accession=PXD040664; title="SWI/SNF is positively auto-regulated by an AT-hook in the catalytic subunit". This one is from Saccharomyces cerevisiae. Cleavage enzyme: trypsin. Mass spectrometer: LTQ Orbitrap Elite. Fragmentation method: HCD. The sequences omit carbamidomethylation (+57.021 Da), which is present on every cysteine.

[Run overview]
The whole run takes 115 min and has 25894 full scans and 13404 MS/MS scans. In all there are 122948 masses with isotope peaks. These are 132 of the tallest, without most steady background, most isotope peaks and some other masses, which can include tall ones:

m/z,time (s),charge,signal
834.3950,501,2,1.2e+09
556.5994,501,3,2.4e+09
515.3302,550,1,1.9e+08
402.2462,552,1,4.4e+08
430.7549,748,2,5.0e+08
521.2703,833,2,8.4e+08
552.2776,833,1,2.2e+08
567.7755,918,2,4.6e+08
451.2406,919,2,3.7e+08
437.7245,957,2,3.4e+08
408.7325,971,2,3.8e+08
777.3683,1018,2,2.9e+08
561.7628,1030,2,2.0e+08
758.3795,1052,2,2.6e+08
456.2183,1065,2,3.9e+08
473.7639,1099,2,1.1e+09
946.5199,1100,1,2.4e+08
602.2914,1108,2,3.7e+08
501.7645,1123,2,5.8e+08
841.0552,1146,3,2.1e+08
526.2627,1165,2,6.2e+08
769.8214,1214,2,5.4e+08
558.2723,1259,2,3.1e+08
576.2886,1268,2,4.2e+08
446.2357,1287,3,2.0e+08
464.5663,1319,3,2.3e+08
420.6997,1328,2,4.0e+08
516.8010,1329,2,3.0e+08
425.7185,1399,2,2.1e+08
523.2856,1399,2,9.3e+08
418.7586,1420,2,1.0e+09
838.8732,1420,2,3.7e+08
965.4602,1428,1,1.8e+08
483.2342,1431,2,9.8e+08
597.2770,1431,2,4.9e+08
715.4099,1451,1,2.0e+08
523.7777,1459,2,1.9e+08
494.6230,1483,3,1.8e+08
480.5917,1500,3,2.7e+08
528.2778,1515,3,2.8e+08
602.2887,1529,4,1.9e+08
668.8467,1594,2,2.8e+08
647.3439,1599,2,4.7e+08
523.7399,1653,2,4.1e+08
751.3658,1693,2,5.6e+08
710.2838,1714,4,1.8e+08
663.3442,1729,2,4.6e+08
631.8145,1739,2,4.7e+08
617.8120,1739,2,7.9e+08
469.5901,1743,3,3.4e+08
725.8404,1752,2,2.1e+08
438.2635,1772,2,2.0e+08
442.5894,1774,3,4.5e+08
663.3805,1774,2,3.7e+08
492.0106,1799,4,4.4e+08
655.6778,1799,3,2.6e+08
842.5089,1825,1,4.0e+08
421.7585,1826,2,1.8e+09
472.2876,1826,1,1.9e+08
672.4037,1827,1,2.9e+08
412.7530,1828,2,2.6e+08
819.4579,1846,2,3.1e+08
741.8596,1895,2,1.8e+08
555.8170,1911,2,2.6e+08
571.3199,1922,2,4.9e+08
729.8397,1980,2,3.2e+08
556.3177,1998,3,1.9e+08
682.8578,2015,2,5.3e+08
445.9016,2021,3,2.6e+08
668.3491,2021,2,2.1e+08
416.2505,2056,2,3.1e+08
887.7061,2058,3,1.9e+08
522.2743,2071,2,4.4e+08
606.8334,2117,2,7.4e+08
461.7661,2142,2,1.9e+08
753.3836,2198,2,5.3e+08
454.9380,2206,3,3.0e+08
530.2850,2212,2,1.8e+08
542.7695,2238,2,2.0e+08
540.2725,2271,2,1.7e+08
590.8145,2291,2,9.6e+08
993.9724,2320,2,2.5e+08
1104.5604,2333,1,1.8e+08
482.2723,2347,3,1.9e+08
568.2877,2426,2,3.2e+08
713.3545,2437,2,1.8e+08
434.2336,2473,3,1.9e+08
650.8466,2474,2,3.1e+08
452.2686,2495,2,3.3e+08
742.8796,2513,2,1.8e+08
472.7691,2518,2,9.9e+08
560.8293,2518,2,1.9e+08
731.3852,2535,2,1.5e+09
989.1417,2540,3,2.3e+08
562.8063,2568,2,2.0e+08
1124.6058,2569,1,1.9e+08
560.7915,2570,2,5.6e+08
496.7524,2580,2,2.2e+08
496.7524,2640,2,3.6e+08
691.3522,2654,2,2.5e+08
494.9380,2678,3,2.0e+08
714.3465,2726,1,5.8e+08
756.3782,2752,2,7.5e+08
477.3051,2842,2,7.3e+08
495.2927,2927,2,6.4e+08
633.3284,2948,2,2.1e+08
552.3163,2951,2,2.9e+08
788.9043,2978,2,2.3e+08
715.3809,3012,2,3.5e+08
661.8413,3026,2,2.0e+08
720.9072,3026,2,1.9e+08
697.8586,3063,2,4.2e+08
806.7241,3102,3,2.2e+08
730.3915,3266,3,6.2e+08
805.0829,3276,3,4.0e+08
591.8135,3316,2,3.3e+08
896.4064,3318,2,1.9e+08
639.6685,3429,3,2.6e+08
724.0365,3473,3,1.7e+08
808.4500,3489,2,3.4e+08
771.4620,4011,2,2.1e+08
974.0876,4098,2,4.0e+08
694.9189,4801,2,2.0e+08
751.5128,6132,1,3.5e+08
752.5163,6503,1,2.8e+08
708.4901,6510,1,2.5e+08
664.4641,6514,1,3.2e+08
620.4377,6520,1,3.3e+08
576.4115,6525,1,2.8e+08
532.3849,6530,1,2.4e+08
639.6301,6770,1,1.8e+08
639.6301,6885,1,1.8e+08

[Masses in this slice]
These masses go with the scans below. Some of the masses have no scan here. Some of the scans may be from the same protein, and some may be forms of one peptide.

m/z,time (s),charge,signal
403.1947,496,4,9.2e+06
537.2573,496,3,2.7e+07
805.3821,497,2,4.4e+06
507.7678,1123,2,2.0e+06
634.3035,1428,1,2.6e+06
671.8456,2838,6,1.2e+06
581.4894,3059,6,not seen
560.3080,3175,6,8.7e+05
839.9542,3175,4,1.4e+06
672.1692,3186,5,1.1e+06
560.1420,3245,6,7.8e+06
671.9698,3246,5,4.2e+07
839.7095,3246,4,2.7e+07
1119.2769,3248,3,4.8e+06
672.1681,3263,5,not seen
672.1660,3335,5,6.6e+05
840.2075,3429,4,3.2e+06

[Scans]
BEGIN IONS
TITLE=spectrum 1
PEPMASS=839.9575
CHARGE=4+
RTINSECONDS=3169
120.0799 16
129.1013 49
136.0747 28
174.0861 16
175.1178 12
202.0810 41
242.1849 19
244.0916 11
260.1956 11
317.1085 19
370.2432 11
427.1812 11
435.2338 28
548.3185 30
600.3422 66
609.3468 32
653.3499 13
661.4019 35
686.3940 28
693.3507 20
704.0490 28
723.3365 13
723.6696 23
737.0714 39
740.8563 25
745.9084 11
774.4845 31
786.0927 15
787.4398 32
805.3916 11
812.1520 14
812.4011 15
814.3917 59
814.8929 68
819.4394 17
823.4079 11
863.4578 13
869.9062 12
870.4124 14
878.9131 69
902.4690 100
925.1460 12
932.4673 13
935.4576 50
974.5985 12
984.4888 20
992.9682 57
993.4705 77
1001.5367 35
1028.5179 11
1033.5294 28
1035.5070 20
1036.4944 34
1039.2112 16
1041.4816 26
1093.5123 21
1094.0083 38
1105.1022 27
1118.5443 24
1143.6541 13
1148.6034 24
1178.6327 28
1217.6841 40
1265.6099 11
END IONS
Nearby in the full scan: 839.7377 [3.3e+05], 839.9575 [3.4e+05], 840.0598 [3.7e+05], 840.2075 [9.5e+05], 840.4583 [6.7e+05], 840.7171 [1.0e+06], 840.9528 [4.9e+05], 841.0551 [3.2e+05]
Fragment assignments:
* 120.0799 = imm(F)
* 175.1178 = y1+
* 242.1849 = b2+
* 370.2432 = b3+
* 686.3940 = y6+
* 704.0490 = b18+++
* 737.0714 = b19+++
* 786.0927 = b20+++
* 787.4398 = y7+
* 902.4690 = y8+
* 925.1460 = y24+++
* 1001.5367 = y9+
* 1039.2112 = y27+++
* 1105.1022 = b19++
* 1148.6034 = y10+
* 1178.6327 = b20++
Call: LKQLTPNEIKELEHLHDAVFVN(deam)TGLQNVR (prob. 90%)
Source protein: SWI/SNF global transcription activator complex subunit SWP82 (SWP82, P43554)

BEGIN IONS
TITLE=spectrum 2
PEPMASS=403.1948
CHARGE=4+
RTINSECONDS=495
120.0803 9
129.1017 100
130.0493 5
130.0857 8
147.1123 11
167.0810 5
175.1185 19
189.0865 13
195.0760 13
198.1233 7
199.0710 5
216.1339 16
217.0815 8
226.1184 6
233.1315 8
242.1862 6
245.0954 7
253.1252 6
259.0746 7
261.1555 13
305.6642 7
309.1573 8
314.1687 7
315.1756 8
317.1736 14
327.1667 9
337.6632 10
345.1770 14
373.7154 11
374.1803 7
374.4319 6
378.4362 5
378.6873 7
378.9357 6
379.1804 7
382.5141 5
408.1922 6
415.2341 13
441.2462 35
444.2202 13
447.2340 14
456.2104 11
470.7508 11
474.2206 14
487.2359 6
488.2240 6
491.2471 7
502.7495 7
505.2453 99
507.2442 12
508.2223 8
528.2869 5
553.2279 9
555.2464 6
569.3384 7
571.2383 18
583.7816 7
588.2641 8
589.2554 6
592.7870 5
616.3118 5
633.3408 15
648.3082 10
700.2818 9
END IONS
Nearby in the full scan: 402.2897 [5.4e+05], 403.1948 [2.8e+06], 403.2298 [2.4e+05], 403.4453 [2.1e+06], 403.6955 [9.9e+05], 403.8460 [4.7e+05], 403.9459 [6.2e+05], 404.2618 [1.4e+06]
Fragment assignments:
* 129.1017 = y1-H2O+
* 130.0857 = y1-NH3+
* 147.1123 = y1+
* 189.0865 = int(SE-CO)
* 198.1233 = b2-H2O+
* 199.0710 = int(SE-H2O)
* 216.1339 = b2+
* 217.0815 = int(SE)
* 242.1862 = int(IK)
* 245.0954 = int(PM(ox))
* 253.1252 = y4++
* 261.1555 = y2+
* 317.1736 = y5++
* 327.1667 = b3-H2O+
* 345.1770 = b3+
* 373.7154 = y6++
* 408.1922 = y3+
* 415.2341 = y7-CH4SO++
* 441.2462 = y4-CH4SO+
* 447.2340 = y7++
* 456.2104 = b4-H2O+
* 474.2206 = b4+
* 487.2359 = y4-H2O+
* 502.7495 = y8-H2O++
* 505.2453 = y4+
* 569.3384 = y5-CH4SO+
* 571.2383 = b5-NH3+
* 588.2641 = b5+
* 592.7870 = b10-H2O++
* 616.3118 = y5-NH3+
* 633.3408 = y5+
* 700.2818 = b6-NH3+
Call: KSEENEM(ox)IKPM(ox)NK (prob. 99%)
Source protein: SWI/SNF global transcription activator complex subunit SWP82 (SWP82, P43554)

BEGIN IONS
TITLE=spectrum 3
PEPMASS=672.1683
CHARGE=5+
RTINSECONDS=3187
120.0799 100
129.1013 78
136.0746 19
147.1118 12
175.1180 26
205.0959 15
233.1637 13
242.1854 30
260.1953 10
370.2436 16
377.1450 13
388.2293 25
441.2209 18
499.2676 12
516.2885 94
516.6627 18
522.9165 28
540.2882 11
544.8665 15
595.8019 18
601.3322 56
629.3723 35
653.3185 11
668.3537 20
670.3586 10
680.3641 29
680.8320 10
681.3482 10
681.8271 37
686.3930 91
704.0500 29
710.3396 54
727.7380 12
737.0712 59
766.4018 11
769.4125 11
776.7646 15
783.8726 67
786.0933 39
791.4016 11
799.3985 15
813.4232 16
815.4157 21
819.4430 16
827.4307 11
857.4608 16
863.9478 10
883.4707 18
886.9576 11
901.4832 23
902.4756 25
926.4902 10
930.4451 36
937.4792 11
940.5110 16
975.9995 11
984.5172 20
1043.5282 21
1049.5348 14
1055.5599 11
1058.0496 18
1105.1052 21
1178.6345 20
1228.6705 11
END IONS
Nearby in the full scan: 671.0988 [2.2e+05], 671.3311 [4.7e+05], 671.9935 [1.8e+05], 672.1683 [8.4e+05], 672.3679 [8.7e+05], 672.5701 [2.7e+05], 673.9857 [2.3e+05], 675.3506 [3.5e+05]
Fragment assignments:
* 120.0799 = imm(F)
* 175.1180 = y1+
* 233.1637 = b4-H2O++
* 242.1854 = b2+
* 370.2436 = b3+
* 388.2293 = y3+
* 499.2676 = y4-NH3+
* 516.2885 = y4+
* 629.3723 = y5+
* 680.3641 = b17+++
* 686.3930 = y6+
* 704.0500 = b18+++
* 737.0712 = b19+++
* 786.0933 = b20+++
* 883.4707 = y8-H2O+
* 901.4832 = y8+
* 1055.5599 = b18++
* 1105.1052 = b19++
* 1178.6345 = b20++
* 1228.6705 = y11-H2O+
Call: LKQLTPNEIKELEHLHDAVFVNTGLQNVR with an M+1 precursor (prob. 90%)
Source protein: SWI/SNF global transcription activator complex subunit SWP82 (SWP82, P43554)

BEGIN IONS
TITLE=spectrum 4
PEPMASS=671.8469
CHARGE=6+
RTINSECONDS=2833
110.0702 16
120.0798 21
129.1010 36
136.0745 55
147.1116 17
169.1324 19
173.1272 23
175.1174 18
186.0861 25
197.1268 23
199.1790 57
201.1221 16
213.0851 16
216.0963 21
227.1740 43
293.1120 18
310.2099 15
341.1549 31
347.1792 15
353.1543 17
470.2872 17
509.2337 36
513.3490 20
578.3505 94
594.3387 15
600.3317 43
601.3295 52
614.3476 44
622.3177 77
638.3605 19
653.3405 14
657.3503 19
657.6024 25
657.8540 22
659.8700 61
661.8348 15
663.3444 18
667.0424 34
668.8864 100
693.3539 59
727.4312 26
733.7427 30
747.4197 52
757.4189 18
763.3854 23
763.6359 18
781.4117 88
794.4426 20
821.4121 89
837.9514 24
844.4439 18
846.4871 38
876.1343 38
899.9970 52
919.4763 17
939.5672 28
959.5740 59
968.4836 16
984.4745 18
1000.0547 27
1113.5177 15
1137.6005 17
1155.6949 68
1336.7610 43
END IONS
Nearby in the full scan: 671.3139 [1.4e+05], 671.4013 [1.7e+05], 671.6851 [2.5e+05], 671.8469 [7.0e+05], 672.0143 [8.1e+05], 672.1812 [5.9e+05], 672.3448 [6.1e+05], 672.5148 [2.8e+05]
Fragment assignments:
* 110.0702 = imm(H)
* 136.0745 = imm(Y)
* 173.1272 = int(SI-CO)
* 175.1174 = y1+
* 199.1790 = int(LL-CO)
* 201.1221 = int(SI)
* 213.0851 = int(PD)
* 216.0963 = int(SQ)
* 227.1740 = int(LL)
* 293.1120 = int(YE)
* 347.1792 = b6++
* 470.2872 = y8++
* 509.2337 = b4+
* 513.3490 = y4+
* 600.3317 = y16+++
* 622.3177 = b5+
* 667.0424 = y18+++
* 668.8864 = y12++
* 693.3539 = b6+
* 733.7427 = y20+++
* 757.4189 = y21+++
* 821.4121 = b7+
* 876.1343 = y25+++
* 899.9970 = y16++
* 939.5672 = y8+
* 984.4745 = b8+
* 1000.0547 = y18++
* 1113.5177 = b9+
* 1336.7610 = y12+
Call: HEELLAQYESQAPDGSASISLPN(deam)HIPSVNPSNKPIKR with an M+1 precursor (prob. 85%)
Source protein: SWI/SNF global transcription activator complex subunit SWP82 (SWP82, P43554)

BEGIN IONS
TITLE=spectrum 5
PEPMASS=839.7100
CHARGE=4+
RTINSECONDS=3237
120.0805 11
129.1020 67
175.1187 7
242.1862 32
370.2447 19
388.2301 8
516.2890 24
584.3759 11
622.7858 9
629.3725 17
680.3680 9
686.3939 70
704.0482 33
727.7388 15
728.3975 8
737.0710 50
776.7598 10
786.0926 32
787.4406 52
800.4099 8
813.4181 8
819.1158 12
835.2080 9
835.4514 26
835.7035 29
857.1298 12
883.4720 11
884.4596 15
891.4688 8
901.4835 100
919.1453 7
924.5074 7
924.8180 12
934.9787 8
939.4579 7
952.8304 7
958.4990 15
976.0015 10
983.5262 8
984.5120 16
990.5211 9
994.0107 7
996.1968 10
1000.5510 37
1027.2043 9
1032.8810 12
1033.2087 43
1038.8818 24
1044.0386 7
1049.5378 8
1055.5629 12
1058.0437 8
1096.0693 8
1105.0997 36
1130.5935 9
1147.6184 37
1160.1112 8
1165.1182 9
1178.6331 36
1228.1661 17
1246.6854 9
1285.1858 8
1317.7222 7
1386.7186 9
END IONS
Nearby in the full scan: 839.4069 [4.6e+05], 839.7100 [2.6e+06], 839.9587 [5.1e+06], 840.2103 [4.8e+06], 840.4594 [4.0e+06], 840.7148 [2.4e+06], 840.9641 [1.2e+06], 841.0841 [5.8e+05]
Compared with scan 1, the neutral mass is about 0.99 Da lighter. The peaks in common include scan 1's b18+++, b19++, b19+++, b20++, b20+++, y1+, y6+ and y7+. Shifted by that mass, divided by the ion's charge: scan 1's y8+ to 901.4835, y9+ to 1000.5510, y10+ to 1147.6184, y24+++ to 924.8180, y27+++ to 1038.8818.
Fragment assignments:
* 120.0805 = imm(F)
* 175.1187 = y1+
* 242.1862 = b2+
* 370.2447 = b3+
* 388.2301 = y3+
* 516.2890 = y4+
* 584.3759 = b5+
* 629.3725 = y5+
* 680.3680 = b17+++
* 686.3939 = y6+
* 704.0482 = b18+++
* 737.0710 = b19+++
* 786.0926 = b20+++
* 787.4406 = y7+
* 819.1158 = b21+++
* 835.2080 = p-H2O++++
* 835.4514 = p-NH3++++
* 835.7035 = p-NH3++++ isotope
* 857.1298 = b22+++
* 883.4720 = y8-H2O+
* 884.4596 = y8-NH3+
* 901.4835 = y8+
* 924.5074 = b8+
* 924.8180 = y24+++
* 958.4990 = y25+++
* 983.5262 = y9-NH3+
* 996.1968 = y26+++
* 1000.5510 = y9+
* 1038.8818 = y27+++
* 1055.5629 = b18++
* 1096.0693 = y19++
* 1105.0997 = b19++
* 1130.5935 = y10-NH3+
* 1147.6184 = y10+
* 1160.1112 = y20++
* 1178.6331 = b20++
* 1228.1661 = b21++
* 1246.6854 = y11+
* 1285.1858 = b22++
* 1317.7222 = y12+
* 1386.7186 = y24++
Call: LKQLTPNEIKELEHLHDAVFVNTGLQNVR (prob. 99%)
Source protein: SWI/SNF global transcription activator complex subunit SWP82 (SWP82, P43554)

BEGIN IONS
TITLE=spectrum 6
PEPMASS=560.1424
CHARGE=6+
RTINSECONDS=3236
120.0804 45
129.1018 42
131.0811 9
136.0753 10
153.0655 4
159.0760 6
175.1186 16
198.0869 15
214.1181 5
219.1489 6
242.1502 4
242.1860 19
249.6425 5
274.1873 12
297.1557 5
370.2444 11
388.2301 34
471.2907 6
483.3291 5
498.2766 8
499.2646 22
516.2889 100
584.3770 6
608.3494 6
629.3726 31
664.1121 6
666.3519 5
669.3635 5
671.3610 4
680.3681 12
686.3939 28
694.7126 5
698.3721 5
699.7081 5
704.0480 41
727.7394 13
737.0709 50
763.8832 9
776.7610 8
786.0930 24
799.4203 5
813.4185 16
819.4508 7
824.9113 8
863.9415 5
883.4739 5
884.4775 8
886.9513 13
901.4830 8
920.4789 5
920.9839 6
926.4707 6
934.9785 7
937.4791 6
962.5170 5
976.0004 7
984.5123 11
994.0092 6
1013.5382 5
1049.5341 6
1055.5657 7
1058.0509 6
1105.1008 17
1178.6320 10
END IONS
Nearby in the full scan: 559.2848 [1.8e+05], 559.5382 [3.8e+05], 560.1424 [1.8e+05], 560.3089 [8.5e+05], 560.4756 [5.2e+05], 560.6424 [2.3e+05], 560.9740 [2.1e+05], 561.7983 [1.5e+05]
The same neutral mass as scan 5, in a different charge state and at about the same time. Shared peaks include scan 5's b20++, b20+++, y1+, y3+, y4+, y5+, y6+ and y8+.
Fragment assignments:
* 120.0804 = imm(F)
* 131.0811 = int(TG-CO)
* 159.0760 = int(TG)
* 175.1186 = y1+
* 214.1181 = int(VN)
* 242.1502 = int(QL)
* 242.1860 = b2+
* 274.1873 = y2+
* 370.2444 = b3+
* 388.2301 = y3+
* 471.2907 = int(KQLT)
* 483.3291 = b4+
* 498.2766 = y4-H2O+
* 499.2646 = y4-NH3+
* 516.2889 = y4+
* 584.3770 = b5+
* 629.3726 = y5+
* 669.3635 = y6-NH3+
* 680.3681 = b17+++
* 686.3939 = y6+
* 704.0480 = b18+++
* 737.0709 = b19+++
* 786.0930 = b20+++
* 883.4739 = y8-H2O+
* 901.4830 = y8+
* 1055.5657 = b18++
* 1105.1008 = b19++
* 1178.6320 = b20++
Call: LKQLTPNEIKELEHLHDAVFVNTGLQNVR (prob. 99%)
Source protein: SWI/SNF global transcription activator complex subunit SWP82 (SWP82, P43554)

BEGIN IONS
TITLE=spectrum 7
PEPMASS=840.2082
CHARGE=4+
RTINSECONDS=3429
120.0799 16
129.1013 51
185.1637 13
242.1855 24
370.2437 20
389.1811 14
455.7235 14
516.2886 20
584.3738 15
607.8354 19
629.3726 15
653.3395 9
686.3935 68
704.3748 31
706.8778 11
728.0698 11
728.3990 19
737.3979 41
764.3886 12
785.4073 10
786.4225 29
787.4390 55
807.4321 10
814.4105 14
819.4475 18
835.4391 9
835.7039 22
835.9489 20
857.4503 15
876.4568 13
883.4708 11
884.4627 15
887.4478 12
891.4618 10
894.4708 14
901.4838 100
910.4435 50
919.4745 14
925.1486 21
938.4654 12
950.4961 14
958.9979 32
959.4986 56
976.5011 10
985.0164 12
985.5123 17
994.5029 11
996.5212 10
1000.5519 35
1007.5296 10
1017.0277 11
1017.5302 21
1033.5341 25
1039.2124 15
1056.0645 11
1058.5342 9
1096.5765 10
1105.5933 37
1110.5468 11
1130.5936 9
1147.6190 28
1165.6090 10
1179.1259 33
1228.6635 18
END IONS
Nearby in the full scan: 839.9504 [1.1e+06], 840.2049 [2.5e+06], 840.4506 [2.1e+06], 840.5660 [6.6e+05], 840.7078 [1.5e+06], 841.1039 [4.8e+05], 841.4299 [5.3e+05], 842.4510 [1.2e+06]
Fragment assignments:
* 120.0799 = imm(F)
* 242.1855 = b2+
* 370.2437 = b3+
* 516.2886 = y4+
* 584.3738 = b5+
* 629.3726 = y5+
* 686.3935 = y6+
* 704.3748 = b18+++
* 737.3979 = b19+++
* 785.4073 = y14++
* 786.4225 = b20+++
* 787.4390 = y7+
* 819.4475 = b21+++
* 835.7039 = p-NH3++++
* 835.9489 = p-NH3++++ isotope
* 857.4503 = b22+++
* 883.4708 = y8-H2O+
* 884.4627 = y8-NH3+
* 901.4838 = y8+
* 925.1486 = y24+++
* 996.5212 = y26+++
* 1000.5519 = y9+
* 1039.2124 = y27+++
* 1056.0645 = b18++
* 1096.5765 = b19-H2O++
* 1105.5933 = b19++
* 1130.5936 = y10-NH3+
* 1147.6190 = y10+
* 1179.1259 = b20++
* 1228.6635 = b21++
Call: LKQLTPN(deam)EIKELEHLHDAVFVNTGLQNVR with an M+1 precursor (prob. 90%)
Source protein: SWI/SNF global transcription activator complex subunit SWP82 (SWP82, P43554)

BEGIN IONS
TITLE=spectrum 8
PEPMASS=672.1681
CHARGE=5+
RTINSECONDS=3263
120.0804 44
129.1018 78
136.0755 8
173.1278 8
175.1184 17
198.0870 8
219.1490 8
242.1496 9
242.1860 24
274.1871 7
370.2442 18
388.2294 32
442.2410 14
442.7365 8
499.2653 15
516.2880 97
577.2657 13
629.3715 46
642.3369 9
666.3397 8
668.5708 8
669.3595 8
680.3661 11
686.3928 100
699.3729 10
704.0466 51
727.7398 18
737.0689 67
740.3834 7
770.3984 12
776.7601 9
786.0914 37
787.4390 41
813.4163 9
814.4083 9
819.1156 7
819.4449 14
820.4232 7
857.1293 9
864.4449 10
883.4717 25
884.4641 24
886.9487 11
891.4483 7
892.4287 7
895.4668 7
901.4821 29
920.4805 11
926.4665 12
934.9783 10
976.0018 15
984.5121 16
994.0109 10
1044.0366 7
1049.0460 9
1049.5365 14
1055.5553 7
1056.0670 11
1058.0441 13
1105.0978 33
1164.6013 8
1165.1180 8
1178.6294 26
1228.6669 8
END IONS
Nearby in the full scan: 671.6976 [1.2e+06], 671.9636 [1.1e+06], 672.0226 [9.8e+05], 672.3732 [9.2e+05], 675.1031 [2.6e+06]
Fragment assignments:
* 120.0804 = imm(F)
* 175.1184 = y1+
* 242.1496 = int(QL)
* 242.1860 = b2+
* 274.1871 = y2+
* 370.2442 = b3+
* 388.2294 = y3+
* 442.2410 = y8-H2O++
* 442.7365 = y8-NH3++
* 499.2653 = y4-NH3+
* 516.2880 = y4+
* 629.3715 = y5+
* 669.3595 = y6-NH3+
* 680.3661 = b17+++
* 686.3928 = y6+
* 704.0466 = b18+++
* 737.0689 = b19+++
* 786.0914 = b20+++
* 787.4390 = y7+
* 819.1156 = b21+++
* 819.4449 = b21+++ isotope
* 857.1293 = b22+++
* 883.4717 = y8-H2O+
* 884.4641 = y8-NH3+
* 901.4821 = y8+
* 1105.0978 = b19++
* 1178.6294 = b20++
* 1228.6669 = y11-H2O+
Call: LKQLTPNEIKELEHLHDAVFVNTGLQNVR with an M+1 precursor (prob. 98%)
Source protein: SWI/SNF global transcription activator complex subunit SWP82 (SWP82, P43554)

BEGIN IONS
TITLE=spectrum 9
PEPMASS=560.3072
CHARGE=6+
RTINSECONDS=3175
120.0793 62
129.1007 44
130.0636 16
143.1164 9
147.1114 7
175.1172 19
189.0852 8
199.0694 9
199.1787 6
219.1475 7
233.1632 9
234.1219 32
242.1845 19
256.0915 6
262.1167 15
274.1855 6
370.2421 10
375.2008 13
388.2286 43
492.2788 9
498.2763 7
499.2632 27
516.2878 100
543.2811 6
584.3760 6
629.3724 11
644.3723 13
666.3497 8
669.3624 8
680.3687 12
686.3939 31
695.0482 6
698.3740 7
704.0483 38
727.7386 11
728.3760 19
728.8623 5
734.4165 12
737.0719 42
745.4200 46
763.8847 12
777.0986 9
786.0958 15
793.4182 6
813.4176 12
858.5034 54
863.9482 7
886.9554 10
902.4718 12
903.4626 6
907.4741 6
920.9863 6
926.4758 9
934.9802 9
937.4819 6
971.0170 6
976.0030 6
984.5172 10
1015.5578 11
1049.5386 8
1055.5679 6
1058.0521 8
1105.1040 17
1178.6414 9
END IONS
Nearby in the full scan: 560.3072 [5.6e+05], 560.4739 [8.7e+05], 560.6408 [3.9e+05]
Same neutral mass as scan 1, at another charge and at about the same time. The peaks in common include that scan's b18+++, b19++, b19+++, b20++, b20+++, y1+, y6+ and y8+.
Fragment assignments:
* 120.0793 = imm(F)
* 175.1172 = y1+
* 233.1632 = b4-H2O++
* 242.1845 = b2+
* 274.1855 = y2+
* 370.2421 = b3+
* 388.2286 = y3+
* 498.2763 = y4-H2O+
* 499.2632 = y4-NH3+
* 516.2878 = y4+
* 584.3760 = b5+
* 629.3724 = y5+
* 669.3624 = y6-NH3+
* 680.3687 = b17+++
* 686.3939 = y6+
* 704.0483 = b18+++
* 737.0719 = b19+++
* 786.0958 = b20+++
* 902.4718 = y8+
* 907.4741 = b8-NH3+
* 984.5172 = y9-NH3+
* 1055.5679 = b18++
* 1105.1040 = b19++
* 1178.6414 = b20++
Call: LKQLTPNEIKELEHLHDAVFVN(deam)TGLQNVR (prob. 80%); or LKQLTPNEIKELEHLHDAVFVNTGLQNVR with an M+1 precursor (prob. 10%)
Source protein: SWI/SNF global transcription activator complex subunit SWP82 (SWP82, P43554)

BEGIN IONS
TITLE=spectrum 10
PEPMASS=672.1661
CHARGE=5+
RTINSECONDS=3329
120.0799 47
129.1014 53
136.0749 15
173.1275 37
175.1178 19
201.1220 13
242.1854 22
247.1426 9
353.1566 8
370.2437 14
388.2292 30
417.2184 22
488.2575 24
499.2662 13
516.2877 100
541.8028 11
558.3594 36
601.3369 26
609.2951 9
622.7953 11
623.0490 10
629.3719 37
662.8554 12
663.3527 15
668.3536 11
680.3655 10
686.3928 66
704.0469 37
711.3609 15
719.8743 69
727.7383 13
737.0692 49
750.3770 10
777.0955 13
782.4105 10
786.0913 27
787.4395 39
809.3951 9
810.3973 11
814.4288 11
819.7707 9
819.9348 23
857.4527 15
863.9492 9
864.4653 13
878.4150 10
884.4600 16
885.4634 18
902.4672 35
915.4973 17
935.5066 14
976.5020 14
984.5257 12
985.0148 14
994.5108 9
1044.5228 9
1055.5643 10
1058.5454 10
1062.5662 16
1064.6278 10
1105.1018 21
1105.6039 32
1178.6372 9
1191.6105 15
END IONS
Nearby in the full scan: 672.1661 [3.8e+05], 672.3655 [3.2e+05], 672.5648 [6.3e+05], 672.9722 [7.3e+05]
Same neutral mass as scan 1, in a different charge state, but 3 min later. The peaks in common include that scan's b19++, b19+++, b20++, b20+++, y1+, y6+, y7+ and y8+.
Fragment assignments:
* 120.0799 = imm(F)
* 175.1178 = y1+
* 242.1854 = b2+
* 247.1426 = int(VF)
* 370.2437 = b3+
* 388.2292 = y3+
* 499.2662 = y4-NH3+
* 516.2877 = y4+
* 629.3719 = y5+
* 680.3655 = b17+++
* 686.3928 = y6+
* 704.0469 = b18+++
* 711.3609 = int(PNEIKE)
* 737.0692 = b19+++
* 786.0913 = b20+++
* 787.4395 = y7+
* 857.4527 = b22+++
* 884.4600 = y8-H2O+
* 885.4634 = y8-H2O+ isotope
* 902.4672 = y8+
* 1055.5643 = b18++
* 1105.1018 = b19++
* 1105.6039 = b19++ isotope
* 1178.6372 = b20++
Call: LKQLTPNEIKELEHLHDAVFVN(deam)TGLQNVR (prob. 90%)
Source protein: SWI/SNF global transcription activator complex subunit SWP82 (SWP82, P43554)

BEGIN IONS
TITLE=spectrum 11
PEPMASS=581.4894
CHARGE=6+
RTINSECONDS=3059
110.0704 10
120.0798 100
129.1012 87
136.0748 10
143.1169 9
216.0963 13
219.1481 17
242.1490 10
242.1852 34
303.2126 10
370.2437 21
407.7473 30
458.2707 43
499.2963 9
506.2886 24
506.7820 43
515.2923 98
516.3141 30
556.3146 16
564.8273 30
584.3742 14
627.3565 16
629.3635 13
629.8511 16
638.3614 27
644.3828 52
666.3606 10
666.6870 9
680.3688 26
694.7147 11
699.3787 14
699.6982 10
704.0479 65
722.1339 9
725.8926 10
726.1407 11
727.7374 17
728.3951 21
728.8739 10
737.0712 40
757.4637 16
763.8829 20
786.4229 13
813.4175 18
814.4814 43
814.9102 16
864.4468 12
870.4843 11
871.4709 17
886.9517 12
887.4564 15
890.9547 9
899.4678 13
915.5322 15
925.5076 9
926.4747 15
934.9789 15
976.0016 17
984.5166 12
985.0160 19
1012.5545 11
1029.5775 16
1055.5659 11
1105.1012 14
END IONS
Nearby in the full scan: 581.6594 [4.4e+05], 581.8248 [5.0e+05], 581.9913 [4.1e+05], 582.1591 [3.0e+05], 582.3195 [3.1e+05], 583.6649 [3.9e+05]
Against scan 5, this peptide measures about 128.08 Da heavier. Shared peaks include that scan's b2+, b3+, b5+, b17+++, b18++, b18+++, b19++ and b19+++. Moved by the same mass: scan 5's y4+ to 644.3828 (y5+ here), y5+ to 757.4637 (y6+ here), y6+ to 814.4814 (y7+ here), y7+ to 915.5322 (y8+ here), y8+ to 1029.5775 (y9+ here).
Fragment assignments:
* 110.0704 = imm(H)
* 120.0798 = imm(F)
* 129.1012 = y1-H2O+
* 216.0963 = int(NT)
* 242.1490 = int(QL)
* 242.1852 = b2+
* 303.2126 = y2+
* 370.2437 = b3+
* 407.7473 = y7++
* 458.2707 = y8++
* 499.2963 = y4-NH3+
* 506.2886 = y9-H2O++
* 506.7820 = y9-NH3++
* 515.2923 = y9++
* 556.3146 = y10-NH3++
* 564.8273 = y10++
* 584.3742 = b5+
* 627.3565 = y5-NH3+
* 629.8511 = y11-NH3++
* 638.3614 = y11++
* 644.3828 = y5+
* 680.3688 = b17+++
* 704.0479 = b18+++
* 737.0712 = b19+++
* 757.4637 = y6+
* 814.4814 = y7+
* 915.5322 = y8+
* 1012.5545 = y9-NH3+
* 1029.5775 = y9+
* 1055.5659 = b18++
* 1105.1012 = b19++
Call: LKQLTPNEIKELEHLHDAVFVNTGLQNVRK (prob. 90%)
Source protein: SWI/SNF global transcription activator complex subunit SWP82 (SWP82, P43554)

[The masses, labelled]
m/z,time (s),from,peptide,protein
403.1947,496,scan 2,KSEENEM(ox)IKPM(ox)NK,SWP82
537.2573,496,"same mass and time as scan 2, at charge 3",KSEENEM(ox)IKPM(ox)NK,SWP82
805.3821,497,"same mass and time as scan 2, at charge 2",KSEENEM(ox)IKPM(ox)NK,SWP82
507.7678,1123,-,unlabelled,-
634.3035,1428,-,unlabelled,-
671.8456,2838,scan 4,HEELLAQYESQAPDGSASISLPN(deam)HIPSVNPSNKPIKR with an M+1 precursor,SWP82
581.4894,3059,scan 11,LKQLTPNEIKELEHLHDAVFVNTGLQNVRK,SWP82
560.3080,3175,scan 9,LKQLTPNEIKELEHLHDAVFVN(deam)TGLQNVR (uncertain),SWP82
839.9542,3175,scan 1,LKQLTPNEIKELEHLHDAVFVN(deam)TGLQNVR,SWP82
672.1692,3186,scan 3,LKQLTPNEIKELEHLHDAVFVNTGLQNVR with an M+1 precursor,SWP82
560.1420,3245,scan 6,LKQLTPNEIKELEHLHDAVFVNTGLQNVR,SWP82
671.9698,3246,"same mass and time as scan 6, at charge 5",LKQLTPNEIKELEHLHDAVFVNTGLQNVR,SWP82
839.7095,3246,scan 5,LKQLTPNEIKELEHLHDAVFVNTGLQNVR,SWP82
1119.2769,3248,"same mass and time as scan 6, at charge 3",LKQLTPNEIKELEHLHDAVFVNTGLQNVR,SWP82
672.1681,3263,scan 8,LKQLTPNEIKELEHLHDAVFVNTGLQNVR with an M+1 precursor,SWP82
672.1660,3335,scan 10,LKQLTPNEIKELEHLHDAVFVN(deam)TGLQNVR,SWP82
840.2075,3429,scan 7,LKQLTPN(deam)EIKELEHLHDAVFVNTGLQNVR with an M+1 precursor,SWP82

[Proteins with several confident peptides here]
- Scans 1, 2, 3, 4, 5, 6, 7, 8, 9, 10 and 11: 4 peptides of SWI/SNF global transcription activator complex subunit SWP82 (SWP82, P43554). These scans cover residues 345-381, 398-410 and 458-487 of its 623 residues.